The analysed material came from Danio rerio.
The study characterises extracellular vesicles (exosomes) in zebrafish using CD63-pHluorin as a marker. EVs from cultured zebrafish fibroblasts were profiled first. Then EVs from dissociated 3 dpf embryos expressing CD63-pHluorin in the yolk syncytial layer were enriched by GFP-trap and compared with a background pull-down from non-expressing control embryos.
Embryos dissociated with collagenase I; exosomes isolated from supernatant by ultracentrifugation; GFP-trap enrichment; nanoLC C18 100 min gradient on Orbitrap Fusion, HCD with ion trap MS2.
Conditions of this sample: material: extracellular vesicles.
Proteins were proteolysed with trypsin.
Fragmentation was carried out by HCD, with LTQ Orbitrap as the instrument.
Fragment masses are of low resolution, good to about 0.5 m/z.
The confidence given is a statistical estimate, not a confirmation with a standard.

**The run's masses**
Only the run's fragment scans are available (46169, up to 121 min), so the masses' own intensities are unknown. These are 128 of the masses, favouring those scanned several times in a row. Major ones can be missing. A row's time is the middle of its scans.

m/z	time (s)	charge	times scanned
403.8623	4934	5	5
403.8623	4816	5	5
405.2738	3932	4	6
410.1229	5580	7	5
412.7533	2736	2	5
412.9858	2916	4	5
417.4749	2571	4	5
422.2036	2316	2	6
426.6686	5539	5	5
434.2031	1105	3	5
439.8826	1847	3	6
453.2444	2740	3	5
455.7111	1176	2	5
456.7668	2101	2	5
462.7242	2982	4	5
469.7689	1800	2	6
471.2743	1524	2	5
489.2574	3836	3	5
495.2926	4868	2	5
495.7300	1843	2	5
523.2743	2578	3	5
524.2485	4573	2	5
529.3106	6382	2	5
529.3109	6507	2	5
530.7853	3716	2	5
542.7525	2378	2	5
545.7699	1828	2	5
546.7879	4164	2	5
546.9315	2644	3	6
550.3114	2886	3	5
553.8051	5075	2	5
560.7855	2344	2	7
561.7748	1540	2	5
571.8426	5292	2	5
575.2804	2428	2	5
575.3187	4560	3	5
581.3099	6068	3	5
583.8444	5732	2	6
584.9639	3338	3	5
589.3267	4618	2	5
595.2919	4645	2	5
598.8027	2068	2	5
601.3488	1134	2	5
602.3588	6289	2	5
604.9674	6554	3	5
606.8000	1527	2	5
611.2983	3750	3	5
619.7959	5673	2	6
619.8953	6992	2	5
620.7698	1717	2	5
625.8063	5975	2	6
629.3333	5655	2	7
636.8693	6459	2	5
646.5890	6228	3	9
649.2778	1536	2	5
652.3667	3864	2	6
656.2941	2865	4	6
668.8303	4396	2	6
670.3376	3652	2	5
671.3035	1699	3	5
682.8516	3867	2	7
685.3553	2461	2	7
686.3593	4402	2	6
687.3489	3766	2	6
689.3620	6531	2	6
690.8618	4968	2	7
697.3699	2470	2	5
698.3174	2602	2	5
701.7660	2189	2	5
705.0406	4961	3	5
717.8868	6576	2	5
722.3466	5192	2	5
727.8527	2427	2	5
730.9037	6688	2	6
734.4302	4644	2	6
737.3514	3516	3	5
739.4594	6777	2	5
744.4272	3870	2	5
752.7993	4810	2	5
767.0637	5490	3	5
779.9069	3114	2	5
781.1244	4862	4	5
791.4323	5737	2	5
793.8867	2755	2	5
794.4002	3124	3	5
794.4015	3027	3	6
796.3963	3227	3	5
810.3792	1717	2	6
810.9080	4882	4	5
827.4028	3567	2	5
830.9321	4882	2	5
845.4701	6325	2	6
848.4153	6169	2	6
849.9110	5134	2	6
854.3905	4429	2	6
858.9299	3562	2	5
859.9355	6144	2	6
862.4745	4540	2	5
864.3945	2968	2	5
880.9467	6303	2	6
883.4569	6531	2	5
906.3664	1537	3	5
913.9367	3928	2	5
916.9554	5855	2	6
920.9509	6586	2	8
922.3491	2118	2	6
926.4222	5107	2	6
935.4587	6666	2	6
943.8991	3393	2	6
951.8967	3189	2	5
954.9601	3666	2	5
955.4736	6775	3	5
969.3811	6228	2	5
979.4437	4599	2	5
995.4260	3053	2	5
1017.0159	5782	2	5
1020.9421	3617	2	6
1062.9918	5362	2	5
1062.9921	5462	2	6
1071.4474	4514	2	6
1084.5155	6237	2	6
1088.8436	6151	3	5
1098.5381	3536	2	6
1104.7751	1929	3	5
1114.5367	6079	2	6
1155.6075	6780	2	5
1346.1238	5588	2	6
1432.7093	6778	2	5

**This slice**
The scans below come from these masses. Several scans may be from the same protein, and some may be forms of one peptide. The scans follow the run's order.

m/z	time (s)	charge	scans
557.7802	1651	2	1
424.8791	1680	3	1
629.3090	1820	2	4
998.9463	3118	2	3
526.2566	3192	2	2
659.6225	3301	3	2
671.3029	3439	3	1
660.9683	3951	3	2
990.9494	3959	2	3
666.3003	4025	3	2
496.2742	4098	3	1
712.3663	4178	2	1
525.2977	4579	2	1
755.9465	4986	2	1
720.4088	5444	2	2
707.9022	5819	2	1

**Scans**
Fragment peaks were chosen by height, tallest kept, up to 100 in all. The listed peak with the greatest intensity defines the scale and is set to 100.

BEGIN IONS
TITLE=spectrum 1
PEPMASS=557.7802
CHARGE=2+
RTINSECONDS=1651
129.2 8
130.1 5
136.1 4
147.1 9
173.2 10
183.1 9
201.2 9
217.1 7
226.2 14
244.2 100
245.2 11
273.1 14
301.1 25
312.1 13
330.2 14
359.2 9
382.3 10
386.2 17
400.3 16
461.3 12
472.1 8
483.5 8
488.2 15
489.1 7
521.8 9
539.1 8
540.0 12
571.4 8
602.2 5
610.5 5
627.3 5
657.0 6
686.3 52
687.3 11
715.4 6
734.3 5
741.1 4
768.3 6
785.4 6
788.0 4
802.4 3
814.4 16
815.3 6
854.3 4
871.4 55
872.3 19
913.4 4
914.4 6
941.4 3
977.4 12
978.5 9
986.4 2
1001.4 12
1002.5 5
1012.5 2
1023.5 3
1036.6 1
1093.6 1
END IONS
Best match: HYVINEDPK
How sure: high, 99%
Other possibilities: none in contention
Assignments: 147.1: y1 +K, 244.2: y2 +P, 359.2: y3 +D, 488.2: y4 +E, 602.2: y5 +N, 715.4: y6 +I, 814.4: y7 +V, 977.4: y8 +Y, 301.1: b2 +HY, 400.3: b3 +V, 627.3: b5 +IN, 871.4: b7 +ED, 129.2: y1-H2O, 226.2: y2-H2O, 382.3: b3-H2O, 854.3: b7-NH3, 273.1: a2, 136.1: Y immonium, 815.3: y7 isotope, 872.3: b7 isotope, 978.5: y8 isotope

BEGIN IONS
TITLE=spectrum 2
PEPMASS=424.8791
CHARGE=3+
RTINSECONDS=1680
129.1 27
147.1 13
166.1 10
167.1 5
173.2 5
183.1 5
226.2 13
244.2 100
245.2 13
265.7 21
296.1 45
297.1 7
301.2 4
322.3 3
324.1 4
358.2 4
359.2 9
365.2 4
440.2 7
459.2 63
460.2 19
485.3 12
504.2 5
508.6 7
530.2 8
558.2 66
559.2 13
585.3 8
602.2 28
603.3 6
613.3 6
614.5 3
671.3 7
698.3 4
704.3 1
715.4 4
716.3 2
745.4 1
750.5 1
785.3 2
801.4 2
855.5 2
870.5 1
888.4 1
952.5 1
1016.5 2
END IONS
Relative to scan 1, the neutral mass is about 158.07 Da heavier. Recurring here: scan 1's y1, y2, y3, y5 and y6. Shifted by that mass: that scan's b2 to 459.2 (b3 here), b5 to 785.3 (b6 here).
Best match: (cam)-THYVINEDPK
How sure: medium, 65%
Other possibilities: TH(cam)YVINEDPK (very low, 10%); something else (very low, 25%)
Positional isomers that this scan does not fully resolve.
Assignments, assuming the first: 147.1: y1 +K, 244.2: y2 +P, 359.2: y3 +D, 602.2: y5 +NE, 715.4: y6 +I, 358.2: y6++, 296.1: b2 +(cam)-TH, 459.2: b3 +Y, 671.3: b5 +VI, 785.3: b6 +N, 129.1: y1-H2O, 226.2: y2-H2O, 585.3: y5-NH3, 698.3: y6-NH3, 530.2: a4, 558.2: b4 or y9++, 460.2: b3 isotope, 603.3: y5 isotope

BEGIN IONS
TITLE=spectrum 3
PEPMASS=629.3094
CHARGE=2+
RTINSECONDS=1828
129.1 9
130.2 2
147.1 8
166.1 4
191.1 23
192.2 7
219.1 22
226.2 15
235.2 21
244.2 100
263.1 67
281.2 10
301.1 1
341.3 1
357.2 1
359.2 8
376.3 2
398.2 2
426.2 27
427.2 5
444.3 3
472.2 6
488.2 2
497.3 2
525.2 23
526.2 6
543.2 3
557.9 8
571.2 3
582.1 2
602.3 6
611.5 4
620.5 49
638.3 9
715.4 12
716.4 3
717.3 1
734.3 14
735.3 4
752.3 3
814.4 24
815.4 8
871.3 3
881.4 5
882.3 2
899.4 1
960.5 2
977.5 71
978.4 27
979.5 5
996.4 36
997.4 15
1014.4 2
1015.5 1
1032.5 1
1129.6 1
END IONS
Relative to scan 1, the neutral mass is about 143.06 Da heavier. Recurring here: scan 1's y1, y2, y3, y4, y5, y6, y7 and y8. Shifted by that mass: that scan's b2 to 444.3 (b3 here), b3 to 543.2 (b4 here), b7 to 1014.4 (b8 here).
Best match: (ac)-THYVINEDPK
How sure: fairly high, 85%
Other possibilities: something else (very low, 15%)
Assignments: 147.1: y1 +K, 244.2: y2 +P, 359.2: y3 +D, 488.2: y4 +E, 602.3: y5 +N, 715.4: y6 +I, 814.4: y7 +V, 977.5: y8 +Y, 557.9: y9++ +H, 281.2: b2 +(ac)-TH, 444.3: b3 +Y, 543.2: b4 +V, 899.4: b7 +INE, 1014.4: b8 +D, 129.1: y1-H2O, 226.2: y2-H2O, 960.5: y8-NH3, 263.1: b2-H2O, 426.2: b3-H2O, 525.2: b4-H2O, 638.3: b5-H2O, 752.3: b6-H2O, 881.4: b7-H2O, 996.4: b8-H2O, 620.5: precursor-H2O++, 526.2: b4-H2O isotope, 716.4: y6 isotope, 815.4: y7 isotope, 978.4: y8 isotope, 1015.5: b8 isotope

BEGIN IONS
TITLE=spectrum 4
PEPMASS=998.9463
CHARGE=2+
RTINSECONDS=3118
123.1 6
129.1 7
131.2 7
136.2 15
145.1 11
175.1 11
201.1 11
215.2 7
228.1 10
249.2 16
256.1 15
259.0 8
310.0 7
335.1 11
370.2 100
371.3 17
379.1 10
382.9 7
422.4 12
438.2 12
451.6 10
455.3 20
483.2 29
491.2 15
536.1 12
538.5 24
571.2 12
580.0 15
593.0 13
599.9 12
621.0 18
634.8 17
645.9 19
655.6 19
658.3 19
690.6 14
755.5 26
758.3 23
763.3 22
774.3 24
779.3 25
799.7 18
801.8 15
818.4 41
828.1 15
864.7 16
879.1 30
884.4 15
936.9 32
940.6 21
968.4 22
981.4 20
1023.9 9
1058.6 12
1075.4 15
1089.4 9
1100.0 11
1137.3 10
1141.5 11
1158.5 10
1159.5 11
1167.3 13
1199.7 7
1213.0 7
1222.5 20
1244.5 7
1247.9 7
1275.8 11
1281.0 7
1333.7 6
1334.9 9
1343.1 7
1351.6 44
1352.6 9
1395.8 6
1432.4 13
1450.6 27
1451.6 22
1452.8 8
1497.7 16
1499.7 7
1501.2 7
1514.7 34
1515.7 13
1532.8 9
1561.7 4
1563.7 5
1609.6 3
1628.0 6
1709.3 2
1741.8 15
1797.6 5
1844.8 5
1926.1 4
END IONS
Best match: (+26)-TQNIYEM(ox)QEAGAQGVC(cam)R
How sure: fairly high, 85%
Other possibilities: something else (very low, 15%)
Assignments: 175.1: y1 +R, 335.1: y2 +C(cam), 491.2: y4 +GV, 818.4: y8, 1075.4: y10 +QE, 538.5: y10++, 1222.5: y11 +M(ox), 1351.6: y12 +E, 1514.7: y13 +Y, 1741.8: y15 +NI, 256.1: b2 +(+26)-TQ, 370.2: b3 +N, 483.2: b4 +I, 1563.7: b14, 1609.6: y14-H2O, 758.3: b6-NH3, 228.1: a2, 455.3: a4, 136.2: Y immonium, 371.3: b3 isotope, 1352.6: y12 isotope, 1515.7: y13 isotope

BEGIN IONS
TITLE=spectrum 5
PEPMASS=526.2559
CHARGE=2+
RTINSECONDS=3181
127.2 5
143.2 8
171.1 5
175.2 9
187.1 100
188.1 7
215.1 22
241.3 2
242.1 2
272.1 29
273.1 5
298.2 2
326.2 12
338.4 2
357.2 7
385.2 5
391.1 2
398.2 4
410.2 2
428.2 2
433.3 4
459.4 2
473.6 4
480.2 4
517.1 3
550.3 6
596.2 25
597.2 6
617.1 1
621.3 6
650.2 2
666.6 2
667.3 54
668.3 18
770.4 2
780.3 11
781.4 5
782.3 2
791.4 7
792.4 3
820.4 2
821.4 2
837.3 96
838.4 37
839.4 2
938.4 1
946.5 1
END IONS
Best match: DVGLAYT(fo)ER
How sure: fairly high, 85%
Other possibilities: something else (very low, 15%)
Assignments: 175.2: y1 +R, 433.3: y3 +T(fo)E, 596.2: y4 +Y, 667.3: y5 +A, 780.3: y6 +L, 837.3: y7 +G, 215.1: b2 +DV, 272.1: b3 +G, 385.2: b4 +L, 650.2: y5-NH3, 820.4: y7-NH3, 410.2: y7-H2O++, 187.1: a2, 357.2: a4, 597.2: y4 isotope, 668.3: y5 isotope, 781.4: y6 isotope, 838.4: y7 isotope

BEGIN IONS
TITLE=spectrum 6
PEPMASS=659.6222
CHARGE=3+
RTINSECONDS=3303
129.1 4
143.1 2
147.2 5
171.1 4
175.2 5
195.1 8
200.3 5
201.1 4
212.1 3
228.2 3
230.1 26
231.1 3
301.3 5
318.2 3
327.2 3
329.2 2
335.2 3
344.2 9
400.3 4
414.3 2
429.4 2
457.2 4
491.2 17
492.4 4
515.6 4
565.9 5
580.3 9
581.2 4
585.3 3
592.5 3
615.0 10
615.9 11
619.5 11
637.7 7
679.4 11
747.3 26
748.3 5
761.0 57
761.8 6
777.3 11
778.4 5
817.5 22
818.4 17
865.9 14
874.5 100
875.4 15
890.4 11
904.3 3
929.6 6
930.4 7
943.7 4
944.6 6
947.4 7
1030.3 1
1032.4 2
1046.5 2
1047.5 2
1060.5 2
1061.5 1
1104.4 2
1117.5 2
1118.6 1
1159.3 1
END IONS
Relative to scan 4, the neutral mass is about 20.03 Da lighter. The peaks in common include scan 4's y1, y2 and y4.
Best match: TQNIYEMQEAGAQGVC(cam)R plus a sodium ion in place of a proton (+21.982 Da), site not determined
How sure: fairly high, 90%
Other possibilities: none in contention
Assignments: 175.2: y1 +R, 335.2: y2 +C(cam), 491.2: y4 +GV, 619.5: y5 +Q, 747.3: y7 +GA, 947.4: y9 +EA, 679.4: y12++ +E(na)MQ, 761.0: y13++ +Y, 817.5: y14++ +I, 874.5: y15++ +N, 230.1: b2 +TQ, 344.2: b3 +N, 457.2: b4 +I, 1030.3: b8, 515.6: b8++, 580.3: b9++ +E, 615.9: b10++ +A, 318.2: y2-NH3, 212.1: b2-H2O, 327.2: b3-NH3, 492.4: y4 isotope, 748.3: y7 isotope

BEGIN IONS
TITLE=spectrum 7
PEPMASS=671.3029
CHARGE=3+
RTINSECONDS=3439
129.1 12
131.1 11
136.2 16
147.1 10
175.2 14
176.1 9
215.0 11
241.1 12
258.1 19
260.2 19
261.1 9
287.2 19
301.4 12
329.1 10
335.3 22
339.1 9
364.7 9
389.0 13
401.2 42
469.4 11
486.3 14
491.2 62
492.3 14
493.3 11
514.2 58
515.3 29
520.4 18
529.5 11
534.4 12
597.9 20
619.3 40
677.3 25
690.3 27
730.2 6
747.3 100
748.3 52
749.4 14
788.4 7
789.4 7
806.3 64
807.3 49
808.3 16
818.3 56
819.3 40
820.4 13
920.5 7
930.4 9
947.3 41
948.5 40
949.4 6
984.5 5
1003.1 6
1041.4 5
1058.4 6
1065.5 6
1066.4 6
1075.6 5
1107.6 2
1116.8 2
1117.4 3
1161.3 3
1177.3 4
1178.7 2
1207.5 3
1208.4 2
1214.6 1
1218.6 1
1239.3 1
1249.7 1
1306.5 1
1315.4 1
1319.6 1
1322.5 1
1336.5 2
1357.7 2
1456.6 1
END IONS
Compared with scan 6, this peptide measures about 35.04 Da heavier. Recurring here: scan 6's y1, y2, y4, y5, y7 and y9. Shifted by that mass, divided by the ion's charge: that scan's b8 to 1065.5, b9++ to 597.9.
Best match: (cam)-TQNIYEMQEAGAQGVC(cam)R
How sure: medium, 70%
Other possibilities: something else (very low, 30%)
Assignments: 175.2: y1 +R, 335.3: y2 +C(cam), 491.2: y4 +GV, 619.3: y5 +Q, 690.3: y6 +A, 747.3: y7 +G, 818.3: y8 +A, 947.3: y9 +E, 1075.6: y10 +Q, 287.2: b2 +(cam)-TQ, 401.2: b3 +N, 514.2: b4 +I, 677.3: b5 +Y, 339.1: b5++, 469.4: b7++ +EM, 1065.5: b8 +Q, 597.9: b9++ +E, 1322.5: b11 +AG, 730.2: y7-NH3, 930.4: y9-NH3, 1058.4: y10-NH3, 529.5: y10-H2O++, 788.4: b6-H2O, 920.5: b7-NH3, 131.1: a1, 486.3: a4, 806.3: b6 or y14++, 136.2: Y immonium, 492.3: y4 isotope, 748.3: y7 isotope

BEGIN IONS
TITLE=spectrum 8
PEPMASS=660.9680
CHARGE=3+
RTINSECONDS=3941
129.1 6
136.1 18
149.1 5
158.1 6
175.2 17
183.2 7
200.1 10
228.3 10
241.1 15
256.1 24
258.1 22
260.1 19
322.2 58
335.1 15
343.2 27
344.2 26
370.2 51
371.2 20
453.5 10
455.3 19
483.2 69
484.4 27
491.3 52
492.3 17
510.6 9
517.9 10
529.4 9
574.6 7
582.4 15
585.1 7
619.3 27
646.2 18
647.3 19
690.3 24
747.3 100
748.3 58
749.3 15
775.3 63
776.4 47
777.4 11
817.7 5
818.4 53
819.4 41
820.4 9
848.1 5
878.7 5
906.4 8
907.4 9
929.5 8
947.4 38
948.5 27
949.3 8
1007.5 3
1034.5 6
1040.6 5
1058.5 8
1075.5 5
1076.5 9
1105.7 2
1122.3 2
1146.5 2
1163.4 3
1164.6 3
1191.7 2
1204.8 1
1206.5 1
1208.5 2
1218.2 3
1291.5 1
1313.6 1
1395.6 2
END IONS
Compared with scan 4, this peptide measures about 16.00 Da lighter. The peaks in common include that scan's b2, b3, b4, y1, y2, y4, y8 and y10. Moved by the same mass: that scan's y11 to 1206.5.
Best match: (+26)-TQNIYEMQEAGAQGVC(cam)R
How sure: fairly high, 85%
Other possibilities: something else (very low, 15%)
Assignments: 175.2: y1 +R, 335.1: y2 +C(cam), 491.3: y4 +GV, 619.3: y5 +Q, 690.3: y6 +A, 747.3: y7 +G, 818.4: y8 +A, 947.4: y9 +E, 1075.5: y10 +Q, 1206.5: y11 +M, 256.1: b2 +(+26)-TQ, 370.2: b3 +N, 483.2: b4 +I, 775.3: b6 +YE, 906.4: b7 +M, 1034.5: b8 +Q, 517.9: b8++, 1163.4: b9 +E, 582.4: b9++, 1291.5: b11 +AG, 158.1: y1-NH3, 929.5: y9-H2O, 1058.5: y10-NH3, 529.4: y10-H2O++, 1146.5: b9-NH3, 455.3: a4, 646.2: b5 or b11++, 136.1: Y immonium, 484.4: b4 isotope, 492.3: y4 isotope, 748.3: y7 isotope, 948.5: y9 isotope

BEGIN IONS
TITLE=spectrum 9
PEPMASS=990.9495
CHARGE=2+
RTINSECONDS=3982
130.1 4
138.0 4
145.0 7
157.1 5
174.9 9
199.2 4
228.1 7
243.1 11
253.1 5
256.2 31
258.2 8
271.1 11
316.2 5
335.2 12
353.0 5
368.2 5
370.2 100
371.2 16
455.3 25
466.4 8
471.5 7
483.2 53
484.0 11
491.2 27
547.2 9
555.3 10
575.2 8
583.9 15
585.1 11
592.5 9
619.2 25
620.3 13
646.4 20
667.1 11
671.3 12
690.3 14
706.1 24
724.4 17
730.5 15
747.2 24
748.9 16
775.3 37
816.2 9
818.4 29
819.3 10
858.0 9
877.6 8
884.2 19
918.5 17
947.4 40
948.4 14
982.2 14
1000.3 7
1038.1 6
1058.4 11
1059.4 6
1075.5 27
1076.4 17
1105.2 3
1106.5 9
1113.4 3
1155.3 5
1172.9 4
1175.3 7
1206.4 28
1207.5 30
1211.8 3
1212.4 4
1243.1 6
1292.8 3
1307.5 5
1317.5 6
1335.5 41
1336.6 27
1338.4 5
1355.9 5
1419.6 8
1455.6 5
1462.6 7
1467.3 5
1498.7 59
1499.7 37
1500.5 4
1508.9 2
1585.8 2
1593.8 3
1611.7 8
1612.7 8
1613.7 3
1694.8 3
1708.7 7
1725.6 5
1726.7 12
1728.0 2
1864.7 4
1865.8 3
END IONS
Same neutral mass as scan 8, in a different charge state. The peaks in common include that scan's y2, y4, y5, y6, y8, y9, y10 and y11.
Best match: (+26)-TQNIYEMQEAGAQGVC(cam)R
How sure: fairly high, 90%
Other possibilities: none in contention
Assignments: 335.2: y2 +C(cam)R, 491.2: y4 +GV, 619.2: y5 +Q, 690.3: y6 +A, 818.4: y8 +AG, 947.4: y9 +E, 1075.5: y10 +Q, 1206.4: y11 +M, 1335.5: y12 +E, 1498.7: y13 +Y, 1611.7: y14 +I, 1725.6: y15 +N, 256.2: b2 +(+26)-TQ, 370.2: b3 +N, 483.2: b4 +I, 646.4: b5 +Y, 775.3: b6 +E, 157.1: y1-H2O, 1317.5: y12-H2O, 1593.8: y14-H2O, 1708.7: y15-NH3, 918.5: y16-H2O++, 353.0: b3-NH3, 228.1: a2, 455.3: a4, 1462.6: a13, 747.2: y7 or a6, 982.2: precursor-H2O++, 371.2: b3 isotope, 484.0: b4 isotope, 620.3: y5 isotope, 819.3: y8 isotope, 948.4: y9 isotope, 1076.4: y10 isotope, 1336.6: y12 isotope, 1499.7: y13 isotope, 1612.7: y14 isotope

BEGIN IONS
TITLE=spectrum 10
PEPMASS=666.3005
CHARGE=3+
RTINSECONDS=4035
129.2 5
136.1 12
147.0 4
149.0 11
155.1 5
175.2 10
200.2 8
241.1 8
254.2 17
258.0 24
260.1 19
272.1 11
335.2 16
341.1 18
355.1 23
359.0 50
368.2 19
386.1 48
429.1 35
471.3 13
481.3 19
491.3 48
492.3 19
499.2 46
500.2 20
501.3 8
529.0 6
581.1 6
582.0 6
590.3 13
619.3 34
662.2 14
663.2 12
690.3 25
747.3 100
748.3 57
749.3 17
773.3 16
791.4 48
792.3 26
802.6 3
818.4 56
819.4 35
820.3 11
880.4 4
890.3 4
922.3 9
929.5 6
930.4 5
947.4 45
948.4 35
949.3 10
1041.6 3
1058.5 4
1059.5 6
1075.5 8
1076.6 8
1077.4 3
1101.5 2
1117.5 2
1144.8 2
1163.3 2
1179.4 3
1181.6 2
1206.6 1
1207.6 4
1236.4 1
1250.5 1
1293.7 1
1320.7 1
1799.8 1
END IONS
Relative to scan 9, the neutral mass is about 16.00 Da heavier. The peaks in common include that scan's y2, y4, y5, y6, y8, y9, y10 and y11. Shifted by that mass: that scan's b2 to 272.1, b3 to 386.1, b4 to 499.2, b5 to 662.2, b6 to 791.4.
Best match: (ac)-TQNIYEMQEAGAQGVC(cam)R
How sure: fairly high, 90%
Other possibilities: none in contention
Assignments: 175.2: y1 +R, 335.2: y2 +C(cam), 491.3: y4 +GV, 619.3: y5 +Q, 690.3: y6 +A, 747.3: y7 +G, 818.4: y8 +A, 947.4: y9 +E, 1075.5: y10 +Q, 1206.6: y11 +M, 272.1: b2 +(ac)-TQ, 386.1: b3 +N, 499.2: b4 +I, 662.2: b5 +Y, 791.4: b6 +E, 922.3: b7 +M, 1179.4: b9 +QE, 590.3: b9++, 1250.5: b10 +A, 929.5: y9-H2O, 1058.5: y10-NH3, 254.2: b2-H2O, 368.2: b3-H2O, 481.3: b4-H2O, 581.1: b9-H2O++, 773.3: b6-H2O or b14-H2O++, 136.1: Y immonium, 492.3: y4 isotope, 500.2: b4 isotope, 748.3: y7 isotope, 792.3: b6 isotope, 819.4: y8 isotope, 948.4: y9 isotope

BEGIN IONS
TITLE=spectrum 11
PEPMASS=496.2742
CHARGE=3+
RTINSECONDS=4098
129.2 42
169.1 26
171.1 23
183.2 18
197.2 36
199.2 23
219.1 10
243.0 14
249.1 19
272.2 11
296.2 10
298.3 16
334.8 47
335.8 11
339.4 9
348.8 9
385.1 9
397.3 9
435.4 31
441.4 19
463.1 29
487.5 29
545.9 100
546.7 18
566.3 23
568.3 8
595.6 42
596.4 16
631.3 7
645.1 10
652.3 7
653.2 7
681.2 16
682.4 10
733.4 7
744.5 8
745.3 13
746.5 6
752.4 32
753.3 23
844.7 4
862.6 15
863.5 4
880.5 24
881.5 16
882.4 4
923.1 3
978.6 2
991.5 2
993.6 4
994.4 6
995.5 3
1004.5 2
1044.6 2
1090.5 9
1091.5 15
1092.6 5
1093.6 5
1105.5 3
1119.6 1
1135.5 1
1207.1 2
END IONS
Best match: TPVVPIKADYMPR
How sure: high, 99%
Other possibilities: none in contention
Assignments: 272.2: y2 +PR, 566.3: y4 +YM, 681.2: y5 +D, 752.4: y6 +A, 880.5: y7 +K, 993.6: y8 +I, 1090.5: y9 +P, 545.9: y9++, 595.6: y10++ +V, 645.1: y11++ +V, 199.2: b2 +TP, 298.3: b3 +V, 397.3: b4 +V, 171.1: a2, 881.5: y7 isotope

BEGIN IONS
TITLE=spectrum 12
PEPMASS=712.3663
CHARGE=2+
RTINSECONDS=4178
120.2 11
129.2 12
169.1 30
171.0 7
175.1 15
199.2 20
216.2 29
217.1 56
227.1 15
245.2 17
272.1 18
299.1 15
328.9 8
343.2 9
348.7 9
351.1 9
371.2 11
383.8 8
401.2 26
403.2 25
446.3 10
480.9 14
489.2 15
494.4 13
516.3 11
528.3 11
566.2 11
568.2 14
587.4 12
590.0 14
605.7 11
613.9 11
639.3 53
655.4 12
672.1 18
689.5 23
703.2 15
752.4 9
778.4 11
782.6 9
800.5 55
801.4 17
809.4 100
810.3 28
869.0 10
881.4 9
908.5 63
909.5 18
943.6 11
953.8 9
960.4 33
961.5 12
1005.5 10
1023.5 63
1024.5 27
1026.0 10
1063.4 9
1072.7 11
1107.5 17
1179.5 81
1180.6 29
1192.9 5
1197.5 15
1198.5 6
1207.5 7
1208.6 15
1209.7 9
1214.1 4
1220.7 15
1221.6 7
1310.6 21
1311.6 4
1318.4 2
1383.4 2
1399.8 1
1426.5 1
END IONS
Best match: IMK(fo)DVGLAYTER
How sure: fairly high, 90%
Other possibilities: none in contention
Assignments: 175.1: y1 +R, 568.2: y4 +YTE, 639.3: y5 +A, 752.4: y6 +L, 809.4: y7 +G, 908.5: y8 +V, 1023.5: y9 +D, 1179.5: y10 +K(fo), 1310.6: y11 +M, 245.2: b2 +IM, 401.2: b3 +K(fo), 516.3: b4 +D, 1005.5: y9-H2O, 227.1: b2-H2O, 217.1: a2, 703.2: precursor-H2O++, 810.3: y7 isotope, 909.5: y8 isotope, 1024.5: y9 isotope, 1180.6: y10 isotope, 1311.6: y11 isotope

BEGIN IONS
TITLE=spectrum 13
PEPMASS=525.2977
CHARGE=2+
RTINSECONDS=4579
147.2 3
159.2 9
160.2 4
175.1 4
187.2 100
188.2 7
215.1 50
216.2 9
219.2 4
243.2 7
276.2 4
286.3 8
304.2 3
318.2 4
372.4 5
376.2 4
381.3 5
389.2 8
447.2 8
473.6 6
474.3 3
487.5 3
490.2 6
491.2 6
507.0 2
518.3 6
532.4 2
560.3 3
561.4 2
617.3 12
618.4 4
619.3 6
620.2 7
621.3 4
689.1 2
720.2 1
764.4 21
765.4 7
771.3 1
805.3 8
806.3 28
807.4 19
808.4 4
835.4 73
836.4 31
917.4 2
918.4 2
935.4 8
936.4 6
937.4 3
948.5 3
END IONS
Best match: TLAFVEIEK
How sure: high, 99%
Other possibilities: none in contention
Assignments: 147.2: y1 +K, 276.2: y2 +E, 389.2: y3 +I, 518.3: y4 +E, 617.3: y5 +V, 764.4: y6 +F, 835.4: y7 +A, 948.5: y8 +L, 215.1: b2 +TL, 286.3: b3 +A, 187.2: a2, 618.4: y5 isotope, 765.4: y6 isotope, 836.4: y7 isotope

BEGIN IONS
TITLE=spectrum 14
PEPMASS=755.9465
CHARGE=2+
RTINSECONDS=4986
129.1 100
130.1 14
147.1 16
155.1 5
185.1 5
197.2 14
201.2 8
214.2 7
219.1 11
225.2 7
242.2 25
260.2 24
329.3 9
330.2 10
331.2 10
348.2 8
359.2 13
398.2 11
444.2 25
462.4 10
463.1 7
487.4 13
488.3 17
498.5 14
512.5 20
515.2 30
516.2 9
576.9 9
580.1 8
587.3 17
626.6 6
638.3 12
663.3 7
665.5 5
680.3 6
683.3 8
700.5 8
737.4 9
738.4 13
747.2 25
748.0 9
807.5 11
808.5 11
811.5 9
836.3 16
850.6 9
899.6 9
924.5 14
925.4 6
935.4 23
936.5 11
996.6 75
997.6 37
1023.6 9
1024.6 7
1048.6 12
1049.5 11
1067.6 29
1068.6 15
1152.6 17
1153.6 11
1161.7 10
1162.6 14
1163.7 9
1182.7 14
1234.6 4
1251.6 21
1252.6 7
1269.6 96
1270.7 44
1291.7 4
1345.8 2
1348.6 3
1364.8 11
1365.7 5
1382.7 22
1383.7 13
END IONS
Best match: KISDAPAQIVEVLK
How sure: high, 99%
Other possibilities: none in contention
Assignments: 147.1: y1 +K, 260.2: y2 +L, 359.2: y3 +V, 488.3: y4 +E, 587.3: y5 +V, 700.5: y6 +I, 899.6: y8 +AQ, 996.6: y9 +P, 1067.6: y10 +A, 1182.7: y11 +D, 1269.6: y12 +S, 1382.7: y13 +I, 242.2: b2 +KI, 329.3: b3 +S, 444.2: b4 +D, 515.2: b5 +A, 683.3: b7 +PA, 924.5: b9 +QI, 1023.6: b10 +V, 512.5: b10++, 1152.6: b11 +E, 576.9: b11++, 1251.6: b12 +V, 1364.8: b13 +L, 129.1: y1-H2O, 225.2: b2-NH3, 665.5: b7-H2O, 1234.6: b12-NH3, 214.2: a2, 811.5: b8 or y7-NH3, 747.2: precursor-H2O++, 516.2: b5 isotope, 925.4: b9 isotope, 997.6: y9 isotope, 1024.6: b10 isotope, 1068.6: y10 isotope, 1153.6: b11 isotope, 1270.7: y12 isotope, 1383.7: y13 isotope

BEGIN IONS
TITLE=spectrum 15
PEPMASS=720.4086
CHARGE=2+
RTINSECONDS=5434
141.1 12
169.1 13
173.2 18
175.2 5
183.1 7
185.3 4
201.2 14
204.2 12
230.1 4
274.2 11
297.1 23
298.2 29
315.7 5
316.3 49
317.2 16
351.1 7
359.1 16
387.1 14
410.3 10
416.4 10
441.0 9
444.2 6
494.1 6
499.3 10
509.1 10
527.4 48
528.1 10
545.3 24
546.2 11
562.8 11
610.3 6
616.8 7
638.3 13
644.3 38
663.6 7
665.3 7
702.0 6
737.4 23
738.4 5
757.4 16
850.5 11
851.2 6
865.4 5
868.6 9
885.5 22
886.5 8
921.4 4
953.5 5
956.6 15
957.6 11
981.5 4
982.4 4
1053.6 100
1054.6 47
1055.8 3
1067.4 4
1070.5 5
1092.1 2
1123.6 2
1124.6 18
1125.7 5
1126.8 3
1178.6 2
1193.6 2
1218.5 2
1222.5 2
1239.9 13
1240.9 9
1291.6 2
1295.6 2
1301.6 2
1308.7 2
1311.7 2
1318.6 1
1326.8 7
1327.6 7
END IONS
Best match: no peptide assigned

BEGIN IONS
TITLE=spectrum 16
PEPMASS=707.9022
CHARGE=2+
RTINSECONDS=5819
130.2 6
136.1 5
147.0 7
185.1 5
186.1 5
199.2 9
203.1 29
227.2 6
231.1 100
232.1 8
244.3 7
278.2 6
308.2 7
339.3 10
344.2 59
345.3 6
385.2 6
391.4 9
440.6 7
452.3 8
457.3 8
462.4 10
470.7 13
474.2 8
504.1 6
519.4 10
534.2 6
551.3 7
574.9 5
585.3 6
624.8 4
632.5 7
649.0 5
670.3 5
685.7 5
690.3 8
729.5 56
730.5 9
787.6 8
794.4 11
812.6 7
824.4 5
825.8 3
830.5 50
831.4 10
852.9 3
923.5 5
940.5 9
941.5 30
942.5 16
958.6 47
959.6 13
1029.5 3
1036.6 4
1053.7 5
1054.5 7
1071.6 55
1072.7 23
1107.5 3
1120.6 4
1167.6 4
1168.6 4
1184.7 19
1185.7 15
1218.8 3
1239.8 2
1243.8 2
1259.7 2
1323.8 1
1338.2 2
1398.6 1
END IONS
Best match: TEILQTPIQLMK
How sure: low, 50%
Other possibilities: TEILQTPLQLMK (low, 50%)
The I/L forms fit the peaks equally well.
Assignments, assuming the first: 147.0: y1 +K, 278.2: y2 +M, 391.4: y3 +L, 519.4: y4 +Q, 632.5: y5 +I, 729.5: y6 +P, 830.5: y7 +T, 958.6: y8 +Q, 1071.6: y9 +L, 1184.7: y10 +I, 231.1: b2 +TE, 344.2: b3 +I, 457.3: b4 +L, 585.3: b5 +Q, 130.2: y1-NH3, 812.6: y7-H2O, 940.5: y8-H2O, 941.5: y8-NH3, 1053.7: y9-H2O, 1167.6: y10-NH3, 1120.6: b10-NH3, 203.1: a2, 730.5: y6 isotope, 831.4: y7 isotope, 942.5: y8-NH3 isotope, 959.6: y8 isotope, 1072.7: y9 isotope, 1185.7: y10 isotope

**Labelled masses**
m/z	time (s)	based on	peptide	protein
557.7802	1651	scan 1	HYVINEDPK	vtg1
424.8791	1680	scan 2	(cam)-THYVINEDPK (uncertain)	vtg1, if the peptide is right
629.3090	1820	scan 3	(ac)-THYVINEDPK	vtg1
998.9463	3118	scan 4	(+26)-TQNIYEM(ox)QEAGAQGVC(cam)R	vtg1
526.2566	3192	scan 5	DVGLAYT(fo)ER	vtg1
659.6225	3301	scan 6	TQNIYEMQEAGAQGVC(cam)R + a sodium ion in place of a proton (+21.982 Da) (site open)	vtg1
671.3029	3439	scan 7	(cam)-TQNIYEMQEAGAQGVC(cam)R (uncertain)	vtg1, if the peptide is right
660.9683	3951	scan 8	(+26)-TQNIYEMQEAGAQGVC(cam)R	vtg1
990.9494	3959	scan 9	(+26)-TQNIYEMQEAGAQGVC(cam)R	vtg1
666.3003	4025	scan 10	(ac)-TQNIYEMQEAGAQGVC(cam)R	vtg1
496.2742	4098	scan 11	TPVVPIKADYMPR	vtg1
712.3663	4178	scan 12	IMK(fo)DVGLAYTER	vtg1
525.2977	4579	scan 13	TLAFVEIEK	vtg1
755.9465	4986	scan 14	KISDAPAQIVEVLK	vtg1
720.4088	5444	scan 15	unassigned	-
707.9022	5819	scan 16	TEILQTPIQLMK (I or L uncertain)	vtg1

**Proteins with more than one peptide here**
- Scans 1, 3, 4, 5, 6, 8, 9, 10, 11, 12, 13, 14 and 16: 9 peptides of Vitellogenin 1 (vtg1, Q1LWN2). These scans cover residues 147-173, 192-203, 261-282 and 291-315 of its 1362 residues. Scans 2 and 7 may belong here too.